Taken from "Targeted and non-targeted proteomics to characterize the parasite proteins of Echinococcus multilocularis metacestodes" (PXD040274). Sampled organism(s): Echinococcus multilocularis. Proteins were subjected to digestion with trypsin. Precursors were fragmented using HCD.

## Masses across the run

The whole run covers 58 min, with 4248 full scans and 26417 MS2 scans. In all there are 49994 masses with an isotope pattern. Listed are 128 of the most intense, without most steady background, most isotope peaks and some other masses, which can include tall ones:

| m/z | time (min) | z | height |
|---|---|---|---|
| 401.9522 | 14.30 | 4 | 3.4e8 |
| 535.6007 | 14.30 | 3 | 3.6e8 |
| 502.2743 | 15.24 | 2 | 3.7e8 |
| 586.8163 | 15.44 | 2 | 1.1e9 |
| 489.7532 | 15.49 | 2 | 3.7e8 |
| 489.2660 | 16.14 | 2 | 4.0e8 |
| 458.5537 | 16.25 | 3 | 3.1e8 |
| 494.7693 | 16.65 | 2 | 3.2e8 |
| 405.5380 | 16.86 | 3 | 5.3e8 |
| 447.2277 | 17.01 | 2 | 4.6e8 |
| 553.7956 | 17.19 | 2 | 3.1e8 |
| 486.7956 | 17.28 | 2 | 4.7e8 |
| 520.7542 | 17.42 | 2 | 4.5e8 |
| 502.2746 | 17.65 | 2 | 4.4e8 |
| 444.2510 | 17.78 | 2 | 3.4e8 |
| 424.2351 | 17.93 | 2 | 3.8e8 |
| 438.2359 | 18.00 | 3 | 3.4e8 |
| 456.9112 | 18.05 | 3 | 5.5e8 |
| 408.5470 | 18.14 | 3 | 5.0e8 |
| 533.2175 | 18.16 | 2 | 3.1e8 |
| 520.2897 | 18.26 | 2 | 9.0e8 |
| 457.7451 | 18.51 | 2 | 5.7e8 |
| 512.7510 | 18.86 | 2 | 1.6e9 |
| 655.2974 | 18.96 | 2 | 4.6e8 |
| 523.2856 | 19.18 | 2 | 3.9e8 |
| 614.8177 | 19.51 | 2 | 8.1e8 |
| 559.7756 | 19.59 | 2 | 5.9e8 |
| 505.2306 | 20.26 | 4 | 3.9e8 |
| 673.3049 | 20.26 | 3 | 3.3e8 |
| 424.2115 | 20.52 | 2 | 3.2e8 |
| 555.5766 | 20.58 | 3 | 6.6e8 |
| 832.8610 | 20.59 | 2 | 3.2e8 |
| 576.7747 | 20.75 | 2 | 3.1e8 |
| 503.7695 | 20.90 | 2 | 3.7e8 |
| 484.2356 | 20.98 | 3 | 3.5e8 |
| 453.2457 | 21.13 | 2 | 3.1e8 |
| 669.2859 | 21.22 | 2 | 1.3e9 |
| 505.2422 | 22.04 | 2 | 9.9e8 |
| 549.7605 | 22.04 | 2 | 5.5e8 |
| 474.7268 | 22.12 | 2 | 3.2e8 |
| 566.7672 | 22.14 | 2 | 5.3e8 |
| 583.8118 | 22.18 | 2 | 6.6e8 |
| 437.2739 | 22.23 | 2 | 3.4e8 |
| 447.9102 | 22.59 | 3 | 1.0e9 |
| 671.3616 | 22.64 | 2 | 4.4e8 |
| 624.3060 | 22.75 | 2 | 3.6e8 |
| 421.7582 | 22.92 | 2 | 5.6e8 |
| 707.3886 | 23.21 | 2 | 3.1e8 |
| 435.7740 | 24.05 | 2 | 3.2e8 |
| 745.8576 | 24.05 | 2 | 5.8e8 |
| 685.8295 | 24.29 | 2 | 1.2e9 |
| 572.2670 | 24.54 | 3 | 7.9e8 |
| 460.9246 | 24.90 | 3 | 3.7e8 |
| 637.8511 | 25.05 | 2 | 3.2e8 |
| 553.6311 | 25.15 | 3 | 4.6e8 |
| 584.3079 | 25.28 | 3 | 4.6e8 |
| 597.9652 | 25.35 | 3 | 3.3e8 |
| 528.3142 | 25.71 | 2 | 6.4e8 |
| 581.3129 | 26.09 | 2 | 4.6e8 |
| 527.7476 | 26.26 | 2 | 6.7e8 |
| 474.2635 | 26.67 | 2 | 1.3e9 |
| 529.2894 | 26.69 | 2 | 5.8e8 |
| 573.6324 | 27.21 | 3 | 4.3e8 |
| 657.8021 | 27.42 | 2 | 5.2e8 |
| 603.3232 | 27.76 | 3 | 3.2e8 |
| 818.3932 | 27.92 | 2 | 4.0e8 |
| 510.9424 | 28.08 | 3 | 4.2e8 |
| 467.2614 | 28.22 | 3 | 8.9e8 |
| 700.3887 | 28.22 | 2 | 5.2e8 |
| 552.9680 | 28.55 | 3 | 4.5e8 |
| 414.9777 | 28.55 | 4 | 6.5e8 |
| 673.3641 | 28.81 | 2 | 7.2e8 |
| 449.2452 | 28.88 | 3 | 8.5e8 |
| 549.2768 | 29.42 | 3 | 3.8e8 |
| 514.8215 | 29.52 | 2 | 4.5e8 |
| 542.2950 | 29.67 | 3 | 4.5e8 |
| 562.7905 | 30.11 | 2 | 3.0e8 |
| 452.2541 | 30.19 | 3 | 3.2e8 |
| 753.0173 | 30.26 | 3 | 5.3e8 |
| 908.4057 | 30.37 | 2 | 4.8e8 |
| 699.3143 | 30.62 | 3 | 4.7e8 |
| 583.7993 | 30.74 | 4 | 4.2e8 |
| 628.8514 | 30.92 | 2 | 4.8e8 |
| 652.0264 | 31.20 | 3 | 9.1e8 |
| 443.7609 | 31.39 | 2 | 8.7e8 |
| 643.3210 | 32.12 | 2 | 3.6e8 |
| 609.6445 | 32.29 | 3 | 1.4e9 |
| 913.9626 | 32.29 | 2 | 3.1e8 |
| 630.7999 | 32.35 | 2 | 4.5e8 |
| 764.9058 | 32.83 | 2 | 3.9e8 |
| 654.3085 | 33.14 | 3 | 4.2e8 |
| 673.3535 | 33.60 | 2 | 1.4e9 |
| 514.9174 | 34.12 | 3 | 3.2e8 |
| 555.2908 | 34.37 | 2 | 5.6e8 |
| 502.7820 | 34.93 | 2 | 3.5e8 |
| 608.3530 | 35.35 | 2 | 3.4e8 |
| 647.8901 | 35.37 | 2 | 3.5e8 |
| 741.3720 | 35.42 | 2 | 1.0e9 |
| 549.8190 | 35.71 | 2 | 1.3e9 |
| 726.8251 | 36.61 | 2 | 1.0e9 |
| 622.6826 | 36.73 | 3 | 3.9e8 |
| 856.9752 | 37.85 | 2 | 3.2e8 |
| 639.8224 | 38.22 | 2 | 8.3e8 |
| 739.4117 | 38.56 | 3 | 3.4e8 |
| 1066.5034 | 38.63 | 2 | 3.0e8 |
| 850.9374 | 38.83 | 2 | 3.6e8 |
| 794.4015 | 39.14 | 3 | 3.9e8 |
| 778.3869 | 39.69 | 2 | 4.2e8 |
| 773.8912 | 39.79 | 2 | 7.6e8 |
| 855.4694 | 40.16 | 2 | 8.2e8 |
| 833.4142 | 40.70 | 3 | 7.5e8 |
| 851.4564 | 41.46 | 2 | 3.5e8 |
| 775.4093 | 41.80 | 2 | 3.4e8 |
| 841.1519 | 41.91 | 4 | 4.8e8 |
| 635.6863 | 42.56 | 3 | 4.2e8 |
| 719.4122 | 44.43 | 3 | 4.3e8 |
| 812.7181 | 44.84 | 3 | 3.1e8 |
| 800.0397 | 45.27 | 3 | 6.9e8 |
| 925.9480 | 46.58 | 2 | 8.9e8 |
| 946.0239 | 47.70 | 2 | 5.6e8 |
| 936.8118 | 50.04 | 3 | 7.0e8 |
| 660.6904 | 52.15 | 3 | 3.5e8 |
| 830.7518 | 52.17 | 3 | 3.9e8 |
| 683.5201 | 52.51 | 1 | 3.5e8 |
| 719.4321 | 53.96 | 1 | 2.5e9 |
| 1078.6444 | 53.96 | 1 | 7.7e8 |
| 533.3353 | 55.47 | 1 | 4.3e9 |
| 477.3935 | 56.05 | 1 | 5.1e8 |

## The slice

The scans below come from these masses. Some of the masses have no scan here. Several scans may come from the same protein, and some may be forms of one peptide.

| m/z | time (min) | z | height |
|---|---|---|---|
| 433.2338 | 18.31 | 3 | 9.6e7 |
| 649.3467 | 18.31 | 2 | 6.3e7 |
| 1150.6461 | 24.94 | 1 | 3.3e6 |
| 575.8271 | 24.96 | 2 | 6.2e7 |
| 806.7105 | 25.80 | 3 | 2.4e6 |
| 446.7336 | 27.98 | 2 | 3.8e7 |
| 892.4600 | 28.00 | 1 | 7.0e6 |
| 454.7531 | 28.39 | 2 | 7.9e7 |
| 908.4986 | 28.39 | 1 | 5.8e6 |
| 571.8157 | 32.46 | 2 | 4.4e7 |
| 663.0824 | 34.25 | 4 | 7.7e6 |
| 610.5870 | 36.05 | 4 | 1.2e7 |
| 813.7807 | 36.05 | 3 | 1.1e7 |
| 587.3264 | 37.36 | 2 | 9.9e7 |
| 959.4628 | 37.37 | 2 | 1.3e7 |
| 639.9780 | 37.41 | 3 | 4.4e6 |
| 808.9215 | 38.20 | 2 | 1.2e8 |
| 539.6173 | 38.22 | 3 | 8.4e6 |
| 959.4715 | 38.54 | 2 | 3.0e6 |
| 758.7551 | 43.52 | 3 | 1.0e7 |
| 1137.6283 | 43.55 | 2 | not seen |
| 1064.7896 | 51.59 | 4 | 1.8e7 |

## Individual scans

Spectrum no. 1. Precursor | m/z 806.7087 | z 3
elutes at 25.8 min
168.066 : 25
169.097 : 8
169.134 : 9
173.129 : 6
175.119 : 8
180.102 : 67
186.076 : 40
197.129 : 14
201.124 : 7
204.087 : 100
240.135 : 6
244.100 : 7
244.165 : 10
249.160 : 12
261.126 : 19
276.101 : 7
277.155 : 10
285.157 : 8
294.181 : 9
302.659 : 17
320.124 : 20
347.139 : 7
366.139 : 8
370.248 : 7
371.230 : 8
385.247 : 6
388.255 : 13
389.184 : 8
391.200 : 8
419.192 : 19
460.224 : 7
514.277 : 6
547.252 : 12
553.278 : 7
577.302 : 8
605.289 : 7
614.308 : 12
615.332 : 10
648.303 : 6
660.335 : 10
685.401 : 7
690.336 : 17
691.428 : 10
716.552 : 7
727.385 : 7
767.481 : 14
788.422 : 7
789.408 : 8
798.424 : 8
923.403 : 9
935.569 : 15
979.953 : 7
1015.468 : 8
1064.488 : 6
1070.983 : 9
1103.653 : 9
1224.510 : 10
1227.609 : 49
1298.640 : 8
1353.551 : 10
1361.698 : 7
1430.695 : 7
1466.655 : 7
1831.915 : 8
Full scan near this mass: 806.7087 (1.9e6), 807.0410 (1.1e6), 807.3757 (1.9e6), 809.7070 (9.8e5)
Fragment assignments:
197.129 y3++
261.126 b2+
277.155 y2-NH3+
294.181 y2+
389.184 b3+
460.224 b4+
553.278 y4+
690.336 y5+
923.403 y16++
979.953 y17++
1015.468 y18++
1064.488 y9+
1070.983 y19-NH3++
1224.510 y10+
1353.551 y11+
1466.655 y12+
Possible sequences:
* LM[+15.9949]QALANGHLEC[+57.0215]TGTDHC[+57.0215]VFK (firm, 99%)
Protein: dihydropyrimidinase (EmuJ_000953400, A0A068YBB3)

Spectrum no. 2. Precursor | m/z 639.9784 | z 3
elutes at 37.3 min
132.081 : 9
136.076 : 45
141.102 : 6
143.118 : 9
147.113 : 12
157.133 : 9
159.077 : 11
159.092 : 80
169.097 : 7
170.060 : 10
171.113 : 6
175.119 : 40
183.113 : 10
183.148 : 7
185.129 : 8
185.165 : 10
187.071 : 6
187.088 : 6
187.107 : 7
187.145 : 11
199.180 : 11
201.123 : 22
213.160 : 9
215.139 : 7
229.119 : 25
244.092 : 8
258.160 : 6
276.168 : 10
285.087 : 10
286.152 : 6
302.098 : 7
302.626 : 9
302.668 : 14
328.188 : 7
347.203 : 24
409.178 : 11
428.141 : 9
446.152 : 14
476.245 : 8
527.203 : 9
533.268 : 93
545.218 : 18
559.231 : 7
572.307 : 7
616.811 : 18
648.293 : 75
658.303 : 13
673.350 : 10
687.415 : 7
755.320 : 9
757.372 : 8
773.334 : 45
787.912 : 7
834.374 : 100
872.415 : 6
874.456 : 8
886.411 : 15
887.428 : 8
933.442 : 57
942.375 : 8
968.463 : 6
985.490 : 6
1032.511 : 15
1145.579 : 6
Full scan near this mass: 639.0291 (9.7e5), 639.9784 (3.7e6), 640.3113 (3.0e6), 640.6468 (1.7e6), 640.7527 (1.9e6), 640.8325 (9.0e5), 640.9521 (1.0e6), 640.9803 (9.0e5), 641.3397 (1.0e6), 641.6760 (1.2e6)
Fragment assignments:
159.077 internal-DA-CO
159.092 Imm-W
175.119 y1+
185.165 internal-IV-CO
187.071 internal-DA
201.123 a2+
213.160 internal-IV
229.119 b2+
258.160 y2-H2O+
276.168 y2+
302.098 internal-DAD
328.188 b3+
347.203 y3+
409.178 y7-NH3++
476.245 y4+
533.268 y5+
648.293 y6+
658.303 b7+
755.320 b8-H2O+
773.334 b8+
834.374 y7+
886.411 b9+
933.442 y8+
985.490 b10+
1032.511 y9+
Possible sequences:
* IDVGSDADIVVWDGEATR (firm, 99%)
Protein: dihydropyrimidinase (EmuJ_000953400, A0A068YBB3)

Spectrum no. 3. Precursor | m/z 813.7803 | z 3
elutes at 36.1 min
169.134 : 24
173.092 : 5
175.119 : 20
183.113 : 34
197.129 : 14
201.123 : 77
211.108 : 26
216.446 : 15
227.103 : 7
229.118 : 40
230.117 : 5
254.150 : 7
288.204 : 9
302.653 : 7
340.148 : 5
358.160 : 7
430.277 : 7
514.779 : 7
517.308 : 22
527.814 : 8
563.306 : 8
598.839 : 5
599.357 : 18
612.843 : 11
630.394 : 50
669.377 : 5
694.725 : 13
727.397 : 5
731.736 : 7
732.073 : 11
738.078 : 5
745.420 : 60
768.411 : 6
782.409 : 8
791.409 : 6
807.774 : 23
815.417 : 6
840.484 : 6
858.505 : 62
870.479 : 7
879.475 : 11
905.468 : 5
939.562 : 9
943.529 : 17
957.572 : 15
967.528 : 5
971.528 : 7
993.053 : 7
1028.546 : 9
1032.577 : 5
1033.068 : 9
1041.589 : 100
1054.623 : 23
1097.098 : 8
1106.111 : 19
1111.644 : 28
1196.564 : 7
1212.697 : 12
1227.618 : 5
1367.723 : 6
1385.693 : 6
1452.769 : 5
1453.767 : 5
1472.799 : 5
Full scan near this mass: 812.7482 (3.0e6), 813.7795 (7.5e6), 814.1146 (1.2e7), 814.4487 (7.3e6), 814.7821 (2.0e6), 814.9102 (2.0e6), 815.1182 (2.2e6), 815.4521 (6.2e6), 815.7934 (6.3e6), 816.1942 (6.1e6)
Fragment assignments:
169.134 internal-PV-CO
175.119 y1+
197.129 internal-PV
201.123 a2+
211.108 b2-H2O+
227.103 internal-EP
229.118 b2+
254.150 internal-GPV
288.204 y2+
340.148 b3-H2O+
358.160 b3+
430.277 y4+
517.308 y5+
527.814 y10++
630.394 y6+
694.725 y19+++
745.420 y7+
782.409 b14-H2O++
791.409 b14++
807.774 precursor-H2O+++
840.484 y8-H2O+
858.505 y8+
870.479 y16-H2O++
879.475 y16++
905.468 b16++
939.562 y9-H2O+
943.529 y17++
957.572 y9+
967.528 b8+
993.053 y18++
1032.577 y19-H2O++
1033.068 y19-NH3++
1041.589 y19++
1054.623 y10+
1097.098 y20-H2O++
1106.111 y20++
1111.644 y11+
1212.697 y12+
1227.618 b10+
1385.693 b12+
1472.799 y14+
Possible sequences:
* EVEPVKREPYTGPVIDLSAALR (firm, 99%)
Protein: dihydropyrimidinase (EmuJ_000953400, A0A068YBB3)

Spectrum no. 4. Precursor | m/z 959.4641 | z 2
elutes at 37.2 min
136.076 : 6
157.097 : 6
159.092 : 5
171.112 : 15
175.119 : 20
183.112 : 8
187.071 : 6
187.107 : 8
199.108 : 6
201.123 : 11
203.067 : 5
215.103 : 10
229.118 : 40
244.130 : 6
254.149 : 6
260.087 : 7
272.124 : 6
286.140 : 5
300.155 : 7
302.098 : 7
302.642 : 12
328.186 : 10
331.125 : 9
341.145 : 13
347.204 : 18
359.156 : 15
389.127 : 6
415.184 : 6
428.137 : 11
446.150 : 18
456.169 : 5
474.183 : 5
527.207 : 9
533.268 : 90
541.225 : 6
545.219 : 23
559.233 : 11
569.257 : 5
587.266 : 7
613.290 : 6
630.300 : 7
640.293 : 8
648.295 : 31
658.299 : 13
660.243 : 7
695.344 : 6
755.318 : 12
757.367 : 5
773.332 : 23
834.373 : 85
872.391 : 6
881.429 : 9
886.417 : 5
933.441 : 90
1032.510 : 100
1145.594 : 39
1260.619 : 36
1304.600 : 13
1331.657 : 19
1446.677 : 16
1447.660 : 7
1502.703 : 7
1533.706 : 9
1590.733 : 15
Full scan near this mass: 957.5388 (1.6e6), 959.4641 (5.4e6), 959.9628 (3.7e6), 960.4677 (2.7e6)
Same neutral mass as scan 2, at another charge and at about the same time. Shared peaks include scan 2's b9+, y1+, y3+, y5+, y6+, y7+, y8+ and y9+.
Fragment assignments:
157.097 internal-VG
159.092 Imm-W
175.119 y1+
187.071 internal-DA
187.107 internal-DV-CO
201.123 a2+
203.067 internal-SD
215.103 internal-DV
229.118 b2+
244.130 internal-VGS
260.087 internal-GSD
272.124 internal-DVG
300.155 internal-ADI
302.098 internal-DAD
328.186 b3+
331.125 internal-GSDA
347.204 y3+
359.156 internal-DVGS
389.127 internal-SDAD
415.184 internal-DADI
533.268 y5+
569.257 b6-H2O+
587.266 b6+
640.293 b7-H2O+
648.295 y6+
658.299 b7+
755.318 b8-H2O+
773.332 b8+
834.373 y7+
886.417 b9+
933.441 y8+
1032.510 y9+
1145.594 y10+
1260.619 y11+
1331.657 y12+
1446.677 y13+
1533.706 y14+
1590.733 y15+
Possible sequences:
* IDVGSDADIVVWDGEATR (firm, 99%)
Protein: dihydropyrimidinase (EmuJ_000953400, A0A068YBB3)

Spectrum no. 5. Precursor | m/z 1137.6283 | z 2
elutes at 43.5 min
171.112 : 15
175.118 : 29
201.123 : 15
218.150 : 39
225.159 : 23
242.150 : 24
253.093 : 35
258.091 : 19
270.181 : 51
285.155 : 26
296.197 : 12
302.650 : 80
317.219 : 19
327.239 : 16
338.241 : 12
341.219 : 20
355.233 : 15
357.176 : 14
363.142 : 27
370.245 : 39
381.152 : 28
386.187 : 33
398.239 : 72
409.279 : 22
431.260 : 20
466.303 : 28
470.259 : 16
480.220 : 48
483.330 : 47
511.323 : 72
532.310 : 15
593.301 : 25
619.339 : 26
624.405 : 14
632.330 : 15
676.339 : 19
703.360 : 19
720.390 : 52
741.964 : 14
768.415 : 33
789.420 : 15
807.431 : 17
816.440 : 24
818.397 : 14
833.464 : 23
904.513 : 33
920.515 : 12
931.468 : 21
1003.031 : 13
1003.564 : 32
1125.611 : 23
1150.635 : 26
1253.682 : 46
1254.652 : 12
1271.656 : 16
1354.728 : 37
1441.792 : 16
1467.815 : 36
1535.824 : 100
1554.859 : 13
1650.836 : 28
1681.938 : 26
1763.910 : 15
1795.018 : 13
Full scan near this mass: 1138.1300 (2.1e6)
Fragment assignments:
171.112 internal-GL
201.123 y2-NH3+
218.150 y2+
242.150 internal-IAG
258.091 internal-PC[+57.0215]
270.181 b3+
285.155 internal-NVA
317.219 y3+
341.219 b4+
355.233 internal-IAGL
370.245 a5+
386.187 internal-PC[+57.0215]K
398.239 b5+
431.260 y4+
483.330 a6+
511.323 b6+
532.310 y5+
619.339 y6+
624.405 b7+
703.360 y7-NH3+
720.390 y7+
768.415 y14++
816.440 y8-NH3+
833.464 y8+
904.513 y9+
1003.031 y19++
1003.564 y10+
1150.635 y11+
1253.682 b12-H2O+
1254.652 b12-NH3+
1271.656 b12+
1441.792 b14+
1535.824 y14+
1554.859 b15+
1650.836 y15+
1763.910 y16+
Possible sequences:
* GVIAGLIDPC[+57.0215]KFVAITSTNVAK (firm, 99%)
Protein: dihydropyrimidinase (EmuJ_000953400, A0A068YBB3)

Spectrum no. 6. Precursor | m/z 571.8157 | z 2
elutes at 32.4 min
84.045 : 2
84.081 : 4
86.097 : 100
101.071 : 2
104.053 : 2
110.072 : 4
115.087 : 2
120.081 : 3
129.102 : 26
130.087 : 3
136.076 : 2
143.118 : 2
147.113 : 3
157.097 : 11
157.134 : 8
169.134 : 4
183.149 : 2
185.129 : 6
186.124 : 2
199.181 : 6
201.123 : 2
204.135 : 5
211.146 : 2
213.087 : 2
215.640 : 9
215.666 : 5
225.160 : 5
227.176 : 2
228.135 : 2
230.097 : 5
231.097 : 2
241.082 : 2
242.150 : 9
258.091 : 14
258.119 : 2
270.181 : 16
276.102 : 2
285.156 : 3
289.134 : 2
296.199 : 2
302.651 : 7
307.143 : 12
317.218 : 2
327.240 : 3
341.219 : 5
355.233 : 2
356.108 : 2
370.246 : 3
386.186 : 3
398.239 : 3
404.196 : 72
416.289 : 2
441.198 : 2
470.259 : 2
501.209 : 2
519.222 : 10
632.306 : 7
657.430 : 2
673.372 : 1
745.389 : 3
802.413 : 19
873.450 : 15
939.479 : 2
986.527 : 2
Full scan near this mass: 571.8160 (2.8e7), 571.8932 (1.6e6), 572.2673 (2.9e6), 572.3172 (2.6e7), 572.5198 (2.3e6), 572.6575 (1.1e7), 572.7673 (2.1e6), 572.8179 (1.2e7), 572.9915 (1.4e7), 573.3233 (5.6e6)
Compared with scan 5, the neutral mass is about 1131.63 Da lighter. Shared peaks include that scan's b3+, b4+ and b5+. Shifted by that mass: that scan's y14+ to 404.196 (y3+ here), y15+ to 519.222 (y4+ here).
Fragment assignments:
84.081 Imm-K-NH3
86.097 Imm-L/I
129.102 a2+
130.087 y1-NH3+
147.113 y1+
157.097 b2+
157.134 internal-IA-CO
185.129 internal-IA
199.181 internal-LI-CO
213.087 internal-DP
227.176 internal-LI
230.097 internal-PC[+57.0215]-CO
242.150 internal-IAG
258.091 internal-PC[+57.0215]
270.181 b3+
289.134 y2-H2O+
307.143 y2+
341.219 b4+
355.233 internal-IAGL
370.246 a5+
386.186 y3-H2O+
398.239 b5+
404.196 y3+
501.209 y4-H2O+
519.222 y4+
632.306 y5+
745.389 y6+
802.413 y7+
873.450 y8+
986.527 y9+
Possible sequences:
* GVIAGLIDPC[+57.0215]K (firm, 99%)
Protein: dihydropyrimidinase (EmuJ_000953400, A0A068YBB3)

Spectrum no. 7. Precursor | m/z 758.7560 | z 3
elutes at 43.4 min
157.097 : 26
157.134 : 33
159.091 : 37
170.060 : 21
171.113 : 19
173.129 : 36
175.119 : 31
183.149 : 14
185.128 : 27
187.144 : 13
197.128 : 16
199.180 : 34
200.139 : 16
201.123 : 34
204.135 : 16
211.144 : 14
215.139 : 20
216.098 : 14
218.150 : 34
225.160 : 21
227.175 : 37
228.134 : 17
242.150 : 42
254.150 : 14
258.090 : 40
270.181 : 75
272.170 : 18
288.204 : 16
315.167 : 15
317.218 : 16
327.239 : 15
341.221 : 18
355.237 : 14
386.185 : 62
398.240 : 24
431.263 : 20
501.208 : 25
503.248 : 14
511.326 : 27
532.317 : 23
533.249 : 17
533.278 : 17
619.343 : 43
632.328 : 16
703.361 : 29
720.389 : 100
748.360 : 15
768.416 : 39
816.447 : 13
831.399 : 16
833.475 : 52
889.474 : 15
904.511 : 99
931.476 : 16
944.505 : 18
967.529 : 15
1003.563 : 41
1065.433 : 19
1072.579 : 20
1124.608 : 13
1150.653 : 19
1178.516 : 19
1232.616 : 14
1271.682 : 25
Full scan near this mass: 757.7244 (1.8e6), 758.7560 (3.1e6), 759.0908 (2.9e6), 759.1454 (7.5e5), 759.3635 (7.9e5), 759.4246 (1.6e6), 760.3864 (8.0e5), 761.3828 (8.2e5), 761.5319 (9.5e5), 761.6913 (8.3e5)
Same neutral mass as scan 5, in a different charge state and at about the same time. The peaks in common include scan 5's y4+, y5+, y6+, y7+, y8+, y9+, y11+ and y14++.
Fragment assignments:
157.097 b2+
157.134 internal-IA-CO
171.113 internal-GL
185.128 internal-IA
187.144 internal-IT-CO
197.128 internal-IT-H2O
199.180 internal-LI-CO
200.139 y2-H2O+
201.123 y2-NH3+
215.139 internal-IT
216.098 internal-TN
218.150 y2+
227.175 internal-LI
242.150 internal-IAG
258.090 internal-PC[+57.0215]
270.181 b3+
315.167 internal-TNV
317.218 y3+
341.221 b4+
355.237 internal-IAGL
386.185 internal-PC[+57.0215]K
398.240 b5+
431.263 y4+
511.326 b6+
532.317 y5+
619.343 y6+
632.328 internal-PC[+57.0215]KFV
703.361 y7-NH3+
720.389 y7+
768.416 y14++
816.447 y8-NH3+
833.475 y8+
904.511 y9+
967.529 y18++
1124.608 b11+
1150.653 y11+
1271.682 b12+
Possible sequences:
* GVIAGLIDPC[+57.0215]KFVAITSTNVAK (firm, 99%)
Protein: dihydropyrimidinase (EmuJ_000953400, A0A068YBB3)

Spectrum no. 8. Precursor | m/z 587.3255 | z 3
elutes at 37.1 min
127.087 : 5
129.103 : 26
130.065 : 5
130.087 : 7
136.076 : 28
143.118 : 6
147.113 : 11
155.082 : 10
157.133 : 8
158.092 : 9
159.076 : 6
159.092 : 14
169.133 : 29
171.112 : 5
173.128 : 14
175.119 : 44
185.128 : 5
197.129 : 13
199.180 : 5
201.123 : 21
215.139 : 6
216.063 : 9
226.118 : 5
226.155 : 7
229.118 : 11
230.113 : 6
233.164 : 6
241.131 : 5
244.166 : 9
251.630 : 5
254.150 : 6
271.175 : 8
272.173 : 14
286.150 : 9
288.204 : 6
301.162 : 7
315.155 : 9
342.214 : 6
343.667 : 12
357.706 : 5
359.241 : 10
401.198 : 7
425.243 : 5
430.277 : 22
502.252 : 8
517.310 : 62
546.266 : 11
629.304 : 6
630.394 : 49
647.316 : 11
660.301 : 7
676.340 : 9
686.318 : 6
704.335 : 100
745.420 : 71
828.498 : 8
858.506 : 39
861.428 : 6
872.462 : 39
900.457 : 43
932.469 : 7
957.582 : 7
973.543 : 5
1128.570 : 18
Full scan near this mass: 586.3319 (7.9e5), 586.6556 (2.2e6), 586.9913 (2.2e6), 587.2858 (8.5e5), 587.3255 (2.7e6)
Fragment assignments:
127.087 internal-GP-CO
136.076 Imm-Y
155.082 internal-GP
157.133 internal-AL-CO
158.092 y1-NH3+
159.076 internal-TG
169.133 internal-PV-CO
173.128 internal-LS-CO
175.119 y1+
185.128 internal-AL
197.129 internal-PV
201.123 internal-LS
229.118 internal-ID
230.113 internal-SAA
254.150 internal-GPV
271.175 y2-NH3+
286.150 b2+
288.204 y2+
315.155 b5-H2O++
342.214 y3-NH3+
343.667 b6-H2O++
359.241 y3+
401.198 b7++
425.243 internal-PVID
430.277 y4+
517.310 y5+
546.266 b4+
629.304 b5-H2O+
630.394 y6+
647.316 b5+
676.340 a6+
704.335 b6+
745.420 y7+
858.506 y8+
872.462 a8+
900.457 b8+
957.582 y9+
1128.570 b10+
Possible sequences:
* REPYTGPVIDLSAALR as its M+2 isotope (firm, 99%)
Protein: dihydropyrimidinase (EmuJ_000953400, A0A068YBB3)

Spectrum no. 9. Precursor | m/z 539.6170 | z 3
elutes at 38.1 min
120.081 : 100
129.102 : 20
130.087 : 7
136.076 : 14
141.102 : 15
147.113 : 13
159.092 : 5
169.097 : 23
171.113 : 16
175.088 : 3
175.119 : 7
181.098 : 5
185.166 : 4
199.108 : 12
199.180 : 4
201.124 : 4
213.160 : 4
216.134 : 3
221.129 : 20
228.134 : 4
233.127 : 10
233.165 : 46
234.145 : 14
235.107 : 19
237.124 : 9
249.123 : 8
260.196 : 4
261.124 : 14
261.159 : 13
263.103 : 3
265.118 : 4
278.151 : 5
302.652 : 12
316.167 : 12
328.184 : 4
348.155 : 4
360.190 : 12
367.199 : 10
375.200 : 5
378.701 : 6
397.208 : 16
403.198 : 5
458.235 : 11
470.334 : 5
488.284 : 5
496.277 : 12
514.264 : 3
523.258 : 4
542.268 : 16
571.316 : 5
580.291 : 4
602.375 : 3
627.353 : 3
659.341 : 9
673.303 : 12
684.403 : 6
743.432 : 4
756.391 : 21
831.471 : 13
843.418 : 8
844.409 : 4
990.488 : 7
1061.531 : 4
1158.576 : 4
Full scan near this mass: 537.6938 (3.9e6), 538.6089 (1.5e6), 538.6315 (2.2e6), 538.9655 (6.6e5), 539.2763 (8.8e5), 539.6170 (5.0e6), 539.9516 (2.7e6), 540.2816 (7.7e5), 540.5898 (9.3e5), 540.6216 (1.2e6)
Fragment assignments:
120.081 Imm-F
129.102 y1-H2O+
130.087 y1-NH3+
136.076 Imm-Y
141.102 internal-PA-CO
147.113 y1+
169.097 internal-PA
199.108 y3++
216.134 y2-H2O+
233.127 internal-PY-CO
233.165 a2+
234.145 y2+
235.107 internal-FS
261.124 internal-PY
261.159 b2+
316.167 internal-PAF
348.155 internal-SPY
360.190 internal-PYV
367.199 internal-PTPA
378.701 y6++
397.208 y3+
403.198 internal-PAFS
496.277 y4+
514.264 internal-PTPAF
523.258 internal-PYVY
627.353 b6+
659.341 y5+
756.391 y6+
843.418 y7+
990.488 y8+
1061.531 y9+
1158.576 y10+
Possible sequences:
* FIPTPAFSPYVYSK (firm, 99%)
Protein: dihydropyrimidinase (EmuJ_000953400, A0A068YBB3)
Probably co-isolated: TFFLLPGER (2+, m/z 540.30): y1+ 175.119, b2+ 249.123, y4+ 458.235, y5+ 571.316, y6+ 684.403, y7+ 831.471

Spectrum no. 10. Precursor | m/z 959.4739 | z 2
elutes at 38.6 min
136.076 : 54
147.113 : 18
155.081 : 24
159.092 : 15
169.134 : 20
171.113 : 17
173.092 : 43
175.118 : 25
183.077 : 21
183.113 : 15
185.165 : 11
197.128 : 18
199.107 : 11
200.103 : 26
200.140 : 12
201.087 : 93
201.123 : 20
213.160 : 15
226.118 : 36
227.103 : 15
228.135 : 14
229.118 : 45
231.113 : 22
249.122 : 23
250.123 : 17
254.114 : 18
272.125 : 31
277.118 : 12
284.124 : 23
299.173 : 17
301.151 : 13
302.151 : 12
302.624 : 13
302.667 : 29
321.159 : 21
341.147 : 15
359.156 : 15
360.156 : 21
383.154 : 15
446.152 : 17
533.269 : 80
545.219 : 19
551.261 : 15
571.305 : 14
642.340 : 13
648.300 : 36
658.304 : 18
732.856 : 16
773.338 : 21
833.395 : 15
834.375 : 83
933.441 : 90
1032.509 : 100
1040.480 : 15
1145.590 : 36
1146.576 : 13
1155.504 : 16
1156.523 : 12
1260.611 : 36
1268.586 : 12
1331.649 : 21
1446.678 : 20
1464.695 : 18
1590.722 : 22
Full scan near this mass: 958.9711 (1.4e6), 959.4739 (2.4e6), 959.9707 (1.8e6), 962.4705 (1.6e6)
The same precursor as scan 4. The peaks in common include scan 4's y7+, y8+, y9+, y10+, y11+, y12+, y13+ and y15+.
Fragment assignments:
155.081 internal-AT-H2O
159.092 Imm-W
173.092 internal-AT
175.118 y1+
183.077 internal-EA-H2O
185.165 internal-IV-CO
201.087 internal-EA
201.123 a2+
213.160 internal-IV
229.118 b2+
272.125 internal-DVG
359.156 internal-DVGS
533.269 y5+
648.300 y6+
658.304 b7+
773.338 b8+
834.375 y7+
933.441 y8+
1032.509 y9+
1145.590 y10+
1260.611 y11+
1331.649 y12+
1446.678 y13+
1590.722 y15+
Possible sequences:
* IDVGSDADIVVWDGEATR (good, 90%)
Protein: dihydropyrimidinase (EmuJ_000953400, A0A068YBB3)

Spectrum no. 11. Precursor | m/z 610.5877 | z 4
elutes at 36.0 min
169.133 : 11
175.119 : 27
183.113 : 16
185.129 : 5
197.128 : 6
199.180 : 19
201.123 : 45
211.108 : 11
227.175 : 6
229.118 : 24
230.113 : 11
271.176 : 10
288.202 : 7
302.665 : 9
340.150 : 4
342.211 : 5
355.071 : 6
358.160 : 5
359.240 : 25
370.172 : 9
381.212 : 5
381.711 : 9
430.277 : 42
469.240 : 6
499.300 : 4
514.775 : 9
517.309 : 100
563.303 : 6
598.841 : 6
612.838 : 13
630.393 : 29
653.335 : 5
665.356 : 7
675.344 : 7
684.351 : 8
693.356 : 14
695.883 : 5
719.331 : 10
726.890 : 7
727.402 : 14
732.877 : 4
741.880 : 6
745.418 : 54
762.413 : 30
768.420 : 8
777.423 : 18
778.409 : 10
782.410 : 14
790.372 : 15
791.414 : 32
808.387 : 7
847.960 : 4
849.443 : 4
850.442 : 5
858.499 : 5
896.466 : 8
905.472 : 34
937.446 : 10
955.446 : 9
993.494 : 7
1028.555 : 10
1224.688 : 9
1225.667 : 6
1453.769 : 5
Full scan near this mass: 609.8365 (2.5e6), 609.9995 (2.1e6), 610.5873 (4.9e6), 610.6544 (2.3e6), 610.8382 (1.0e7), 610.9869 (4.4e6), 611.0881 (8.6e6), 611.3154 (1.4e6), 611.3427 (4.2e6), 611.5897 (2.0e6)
Same neutral mass as scan 3, in a different charge state and at about the same time. Shared peaks include that scan's b16++, y1+, y2+, y4+, y5+, y6+, y7+ and y8+.
Fragment assignments:
169.133 internal-PV-CO
175.119 y1+
185.129 internal-AL
197.128 internal-PV
201.123 a2+
211.108 b2-H2O+
229.118 b2+
230.113 internal-SAA
271.176 y2-NH3+
288.202 y2+
340.150 b3-H2O+
342.211 y3-NH3+
358.160 b3+
359.240 y3+
430.277 y4+
499.300 y5-H2O+
517.309 y5+
630.393 y6+
684.351 b12-H2O++
693.356 b12++
727.402 y7-H2O+
732.877 b13-H2O++
741.880 b13++
745.418 y7+
782.410 b14-H2O++
791.414 b14++
847.960 b15++
858.499 y8+
896.466 b16-H2O++
905.472 b16++
Possible sequences:
* EVEPVKREPYTGPVIDLSAALR (firm, 99%)
Protein: dihydropyrimidinase (EmuJ_000953400, A0A068YBB3)
Probably co-isolated: EEVIHEAFLPSNAVFK (3+, m/z 610.65): y6+ 665.356, y7+ 762.413, b7+ 808.387, b8+ 955.446

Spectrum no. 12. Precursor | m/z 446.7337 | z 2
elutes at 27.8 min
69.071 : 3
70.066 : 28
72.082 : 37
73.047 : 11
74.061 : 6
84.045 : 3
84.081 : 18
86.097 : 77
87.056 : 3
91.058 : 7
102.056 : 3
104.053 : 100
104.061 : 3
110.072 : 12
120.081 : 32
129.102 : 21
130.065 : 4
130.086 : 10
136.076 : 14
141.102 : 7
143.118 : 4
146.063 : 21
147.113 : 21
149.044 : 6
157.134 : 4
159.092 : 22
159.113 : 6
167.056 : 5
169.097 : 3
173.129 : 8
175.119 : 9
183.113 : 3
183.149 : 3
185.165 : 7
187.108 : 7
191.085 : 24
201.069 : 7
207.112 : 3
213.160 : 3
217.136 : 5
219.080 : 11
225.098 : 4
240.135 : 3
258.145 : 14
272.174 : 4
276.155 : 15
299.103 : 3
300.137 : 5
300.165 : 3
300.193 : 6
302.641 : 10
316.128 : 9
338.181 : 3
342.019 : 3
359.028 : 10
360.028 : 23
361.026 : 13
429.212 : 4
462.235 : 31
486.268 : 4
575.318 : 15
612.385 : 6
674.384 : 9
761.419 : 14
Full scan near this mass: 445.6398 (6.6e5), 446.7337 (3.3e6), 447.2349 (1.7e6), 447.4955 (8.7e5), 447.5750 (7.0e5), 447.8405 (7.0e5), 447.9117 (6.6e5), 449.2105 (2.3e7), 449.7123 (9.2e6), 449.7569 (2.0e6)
Fragment assignments:
72.082 Imm-V
84.045 Imm-E-H2O
84.081 Imm-K-NH3
86.097 Imm-L/I
102.056 Imm-E
104.053 Imm-M
129.102 y1-H2O+
130.086 y1-NH3+
147.113 y1+
159.092 Imm-W
159.113 internal-SV-CO
169.097 internal-SV-H2O
185.165 internal-VI-CO
187.108 internal-SV
191.085 a2+
201.069 b2-H2O+
213.160 internal-VI
219.080 b2+
258.145 y2-H2O+
276.155 y2+
300.137 b3-H2O+
300.193 internal-SVI
316.128 internal-WE
429.212 internal-IWE
462.235 y3+
486.268 internal-SVIW
575.318 y4+
674.384 y5+
761.419 y6+
Possible sequences:
* MSVIWEK (firm, 99%)
Protein: dihydropyrimidinase (EmuJ_000953400, A0A068YBB3)

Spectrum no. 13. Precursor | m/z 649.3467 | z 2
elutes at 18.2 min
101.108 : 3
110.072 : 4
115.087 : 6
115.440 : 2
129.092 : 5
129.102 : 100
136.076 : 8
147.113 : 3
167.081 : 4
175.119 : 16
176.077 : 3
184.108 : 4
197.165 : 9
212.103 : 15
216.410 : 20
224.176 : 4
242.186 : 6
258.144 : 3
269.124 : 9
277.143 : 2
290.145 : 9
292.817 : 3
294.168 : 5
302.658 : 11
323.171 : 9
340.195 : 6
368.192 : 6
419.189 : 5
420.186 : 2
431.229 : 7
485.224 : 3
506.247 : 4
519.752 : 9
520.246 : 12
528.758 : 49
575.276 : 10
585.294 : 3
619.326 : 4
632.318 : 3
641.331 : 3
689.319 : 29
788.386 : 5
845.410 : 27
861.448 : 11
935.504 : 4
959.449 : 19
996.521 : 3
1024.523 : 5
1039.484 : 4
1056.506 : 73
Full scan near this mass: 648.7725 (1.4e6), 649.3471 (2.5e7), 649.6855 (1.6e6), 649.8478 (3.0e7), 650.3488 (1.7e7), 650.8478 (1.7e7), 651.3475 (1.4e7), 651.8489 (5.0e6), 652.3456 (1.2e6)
Fragment assignments:
101.108 a1+
175.119 y1+
184.108 internal-PN-CO
212.103 internal-PN
224.176 b2-H2O+
242.186 b2+
269.124 internal-PNG
290.145 y2+
368.192 internal-PNGV
419.189 y3+
519.752 y10-H2O++
520.246 y10-NH3++
528.758 y10++
575.276 y5+
585.294 y11++
689.319 y6+
788.386 y7+
845.410 y8+
959.449 y9+
1039.484 y10-NH3+
1056.506 y10+
Possible sequences:
* KIPNGVNGVEDR (firm, 99%)
Protein: dihydropyrimidinase (EmuJ_000953400, A0A068YBB3)

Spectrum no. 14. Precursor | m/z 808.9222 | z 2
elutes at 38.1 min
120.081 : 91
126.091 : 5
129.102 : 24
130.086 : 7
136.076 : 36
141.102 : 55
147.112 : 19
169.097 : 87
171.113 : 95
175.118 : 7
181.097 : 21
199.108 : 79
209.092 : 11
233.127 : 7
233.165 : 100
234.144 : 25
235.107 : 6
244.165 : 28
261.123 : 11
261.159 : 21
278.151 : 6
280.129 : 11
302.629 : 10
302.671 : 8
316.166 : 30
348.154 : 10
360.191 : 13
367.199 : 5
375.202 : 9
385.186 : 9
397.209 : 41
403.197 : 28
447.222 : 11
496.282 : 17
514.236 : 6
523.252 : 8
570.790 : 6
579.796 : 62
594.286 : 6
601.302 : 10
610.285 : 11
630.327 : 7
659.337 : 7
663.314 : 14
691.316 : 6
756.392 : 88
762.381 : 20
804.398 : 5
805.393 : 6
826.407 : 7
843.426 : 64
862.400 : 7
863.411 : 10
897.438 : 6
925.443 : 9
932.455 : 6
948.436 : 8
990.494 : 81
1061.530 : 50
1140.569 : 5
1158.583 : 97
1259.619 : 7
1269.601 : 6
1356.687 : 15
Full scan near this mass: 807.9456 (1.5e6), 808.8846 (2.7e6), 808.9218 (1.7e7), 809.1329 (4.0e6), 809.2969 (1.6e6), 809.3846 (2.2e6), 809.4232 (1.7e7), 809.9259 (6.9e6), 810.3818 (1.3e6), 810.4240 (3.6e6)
Same neutral mass as scan 9, in a different charge state and at about the same time. The peaks in common include scan 9's y3+, y4+, y5+, y6+, y7+, y8+, y9+ and y10+.
Fragment assignments:
120.081 Imm-F
129.102 y1-H2O+
130.086 y1-NH3+
136.076 Imm-Y
141.102 internal-PA-CO
147.112 y1+
169.097 internal-PA
171.113 internal-PT-CO
181.097 internal-PT-H2O
199.108 internal-PT
233.127 internal-PY-CO
233.165 a2+
234.144 y2+
235.107 internal-FS
261.123 internal-PY
261.159 b2+
316.166 internal-PAF
348.154 internal-SPY
360.191 internal-PYV
367.199 internal-PTPA
397.209 y3+
403.197 internal-PAFS
447.222 internal-SPYV
496.282 y4+
523.252 internal-PYVY
570.790 y10-H2O++
579.796 y10++
601.302 internal-PTPAFS
610.285 internal-PYVYS
630.327 y11++
659.337 y5+
663.314 internal-PAFSPY
756.392 y6+
826.407 y7-NH3+
843.426 y7+
990.494 y8+
1061.530 y9+
1140.569 y10-H2O+
1158.583 y10+
1259.619 y11+
1356.687 y12+
Possible sequences:
* FIPTPAFSPYVYSK (firm, 99%)
Protein: dihydropyrimidinase (EmuJ_000953400, A0A068YBB3)

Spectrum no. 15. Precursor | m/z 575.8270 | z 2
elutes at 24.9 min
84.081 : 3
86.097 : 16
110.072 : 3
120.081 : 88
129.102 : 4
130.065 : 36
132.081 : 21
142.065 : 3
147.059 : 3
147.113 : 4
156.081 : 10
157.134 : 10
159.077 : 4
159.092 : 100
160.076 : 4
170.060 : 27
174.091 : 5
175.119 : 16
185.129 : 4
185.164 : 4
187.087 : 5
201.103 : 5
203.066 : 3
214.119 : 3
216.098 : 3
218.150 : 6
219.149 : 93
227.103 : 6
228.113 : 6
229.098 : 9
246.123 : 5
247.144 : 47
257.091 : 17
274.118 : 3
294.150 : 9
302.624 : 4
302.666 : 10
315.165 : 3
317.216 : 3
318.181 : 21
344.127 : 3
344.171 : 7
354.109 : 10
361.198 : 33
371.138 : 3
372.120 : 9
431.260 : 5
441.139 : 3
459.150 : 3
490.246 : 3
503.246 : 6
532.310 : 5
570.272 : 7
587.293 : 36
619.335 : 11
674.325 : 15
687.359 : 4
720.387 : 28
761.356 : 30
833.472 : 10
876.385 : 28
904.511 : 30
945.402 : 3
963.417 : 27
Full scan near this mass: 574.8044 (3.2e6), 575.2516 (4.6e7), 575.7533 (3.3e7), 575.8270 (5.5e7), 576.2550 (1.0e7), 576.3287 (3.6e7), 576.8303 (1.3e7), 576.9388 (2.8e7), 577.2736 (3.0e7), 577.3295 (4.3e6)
Against scan 5, the neutral mass is about 1123.60 Da lighter. The peaks in common include that scan's y2+, y3+, y8+ and y9+. Moved by the same mass: scan 5's b14+ to 318.181 (b3+ here), b15+ to 431.260 (b4+ here).
Fragment assignments:
84.081 Imm-K-NH3
86.097 Imm-L/I
120.081 Imm-F
129.102 y1-H2O+
147.113 y1+
218.150 y2+
219.149 a2+
247.144 b2+
315.165 internal-TNV
317.216 y3+
318.181 b3+
431.260 b4+
532.310 b5+
619.335 b6+
720.387 b7+
833.472 y8+
904.511 y9+
Possible sequences:
* FVAITSTNVAK (firm, 99%)
Protein: dihydropyrimidinase (EmuJ_000953400, A0A068YBB3)
Probably co-isolated: WSDSSPEWR (2+, m/z 575.25): y1+ 175.119, b2+ 274.118, y2+ 361.198, y4+ 587.293, y5+ 674.325, y6+ 761.356, y7+ 876.385, y8+ 963.417

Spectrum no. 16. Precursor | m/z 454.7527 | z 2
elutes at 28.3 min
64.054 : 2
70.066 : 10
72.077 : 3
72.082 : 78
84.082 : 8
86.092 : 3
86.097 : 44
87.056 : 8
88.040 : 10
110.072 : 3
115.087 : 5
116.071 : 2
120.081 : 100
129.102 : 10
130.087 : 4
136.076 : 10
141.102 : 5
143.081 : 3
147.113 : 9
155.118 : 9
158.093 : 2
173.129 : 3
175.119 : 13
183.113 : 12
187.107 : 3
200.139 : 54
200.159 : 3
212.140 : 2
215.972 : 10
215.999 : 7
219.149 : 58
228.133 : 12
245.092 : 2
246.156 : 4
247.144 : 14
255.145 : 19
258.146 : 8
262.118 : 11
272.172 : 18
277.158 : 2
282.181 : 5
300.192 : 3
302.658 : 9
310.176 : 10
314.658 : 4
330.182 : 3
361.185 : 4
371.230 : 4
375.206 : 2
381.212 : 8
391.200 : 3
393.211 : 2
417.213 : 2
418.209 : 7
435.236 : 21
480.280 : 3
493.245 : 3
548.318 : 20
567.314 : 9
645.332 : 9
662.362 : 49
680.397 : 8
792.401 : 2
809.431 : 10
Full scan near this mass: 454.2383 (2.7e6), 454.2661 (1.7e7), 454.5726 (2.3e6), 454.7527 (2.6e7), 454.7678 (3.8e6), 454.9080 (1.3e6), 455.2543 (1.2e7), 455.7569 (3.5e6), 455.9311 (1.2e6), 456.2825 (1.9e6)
Fragment assignments:
70.066 Imm-P
72.082 Imm-V
86.097 Imm-L/I
87.056 Imm-N
120.081 Imm-F
136.076 Imm-Y
158.093 y1-NH3+
175.119 y1+
200.139 internal-NI-CO
219.149 a2+
228.133 internal-NI
247.144 b2+
255.145 y2-NH3+
262.118 internal-FN
272.172 y2+
361.185 b3+
391.200 internal-NIY
418.209 y3-NH3+
435.236 y3+
548.318 y4+
645.332 y5-NH3+
662.362 y5+
792.401 y6-NH3+
809.431 y6+
Possible sequences:
* VFNIYPR (firm, 99%)
Protein: dihydropyrimidinase (EmuJ_000953400, A0A068YBB3)

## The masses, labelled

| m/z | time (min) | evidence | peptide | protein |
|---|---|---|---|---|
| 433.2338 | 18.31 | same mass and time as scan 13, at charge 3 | KIPNGVNGVEDR | dihydropyrimidinase (A0A068YBB3) |
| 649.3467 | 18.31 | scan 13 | KIPNGVNGVEDR | dihydropyrimidinase (A0A068YBB3) |
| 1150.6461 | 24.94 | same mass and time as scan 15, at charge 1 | FVAITSTNVAK | dihydropyrimidinase (A0A068YBB3) |
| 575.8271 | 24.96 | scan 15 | FVAITSTNVAK | dihydropyrimidinase (A0A068YBB3) |
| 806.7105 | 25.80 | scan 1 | LM[+15.9949]QALANGHLEC[+57.0215]TGTDHC[+57.0215]VFK | dihydropyrimidinase (A0A068YBB3) |
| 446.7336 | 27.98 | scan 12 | MSVIWEK | dihydropyrimidinase (A0A068YBB3) |
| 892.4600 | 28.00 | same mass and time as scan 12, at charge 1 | MSVIWEK | dihydropyrimidinase (A0A068YBB3) |
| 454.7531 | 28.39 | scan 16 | VFNIYPR | dihydropyrimidinase (A0A068YBB3) |
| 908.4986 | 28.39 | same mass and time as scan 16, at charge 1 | VFNIYPR | dihydropyrimidinase (A0A068YBB3) |
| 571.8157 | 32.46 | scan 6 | GVIAGLIDPC[+57.0215]K | dihydropyrimidinase (A0A068YBB3) |
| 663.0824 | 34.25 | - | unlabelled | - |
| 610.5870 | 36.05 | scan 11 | EVEPVKREPYTGPVIDLSAALR | dihydropyrimidinase (A0A068YBB3) |
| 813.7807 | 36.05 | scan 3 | EVEPVKREPYTGPVIDLSAALR | dihydropyrimidinase (A0A068YBB3) |
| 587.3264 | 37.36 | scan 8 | REPYTGPVIDLSAALR as its M+2 isotope | dihydropyrimidinase (A0A068YBB3) |
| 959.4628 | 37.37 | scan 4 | IDVGSDADIVVWDGEATR | dihydropyrimidinase (A0A068YBB3) |
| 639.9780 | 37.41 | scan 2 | IDVGSDADIVVWDGEATR | dihydropyrimidinase (A0A068YBB3) |
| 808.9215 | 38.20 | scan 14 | FIPTPAFSPYVYSK | dihydropyrimidinase (A0A068YBB3) |
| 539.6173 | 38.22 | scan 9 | FIPTPAFSPYVYSK | dihydropyrimidinase (A0A068YBB3) |
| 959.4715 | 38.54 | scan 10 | IDVGSDADIVVWDGEATR | dihydropyrimidinase (A0A068YBB3) |
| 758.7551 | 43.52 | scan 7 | GVIAGLIDPC[+57.0215]KFVAITSTNVAK | dihydropyrimidinase (A0A068YBB3) |
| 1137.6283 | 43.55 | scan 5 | GVIAGLIDPC[+57.0215]KFVAITSTNVAK | dihydropyrimidinase (A0A068YBB3) |
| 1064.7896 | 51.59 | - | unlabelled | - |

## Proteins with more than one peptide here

- Scans 1, 2, 3, 4, 5, 6, 7, 8, 9, 10, 11, 12, 13, 14, 15 and 16: 11 peptides of dihydropyrimidinase (EmuJ_000953400, A0A068YBB3). These scans cover residues 323-343, 356-403, 407-424, 475-488 and 497-518 of its 594 residues.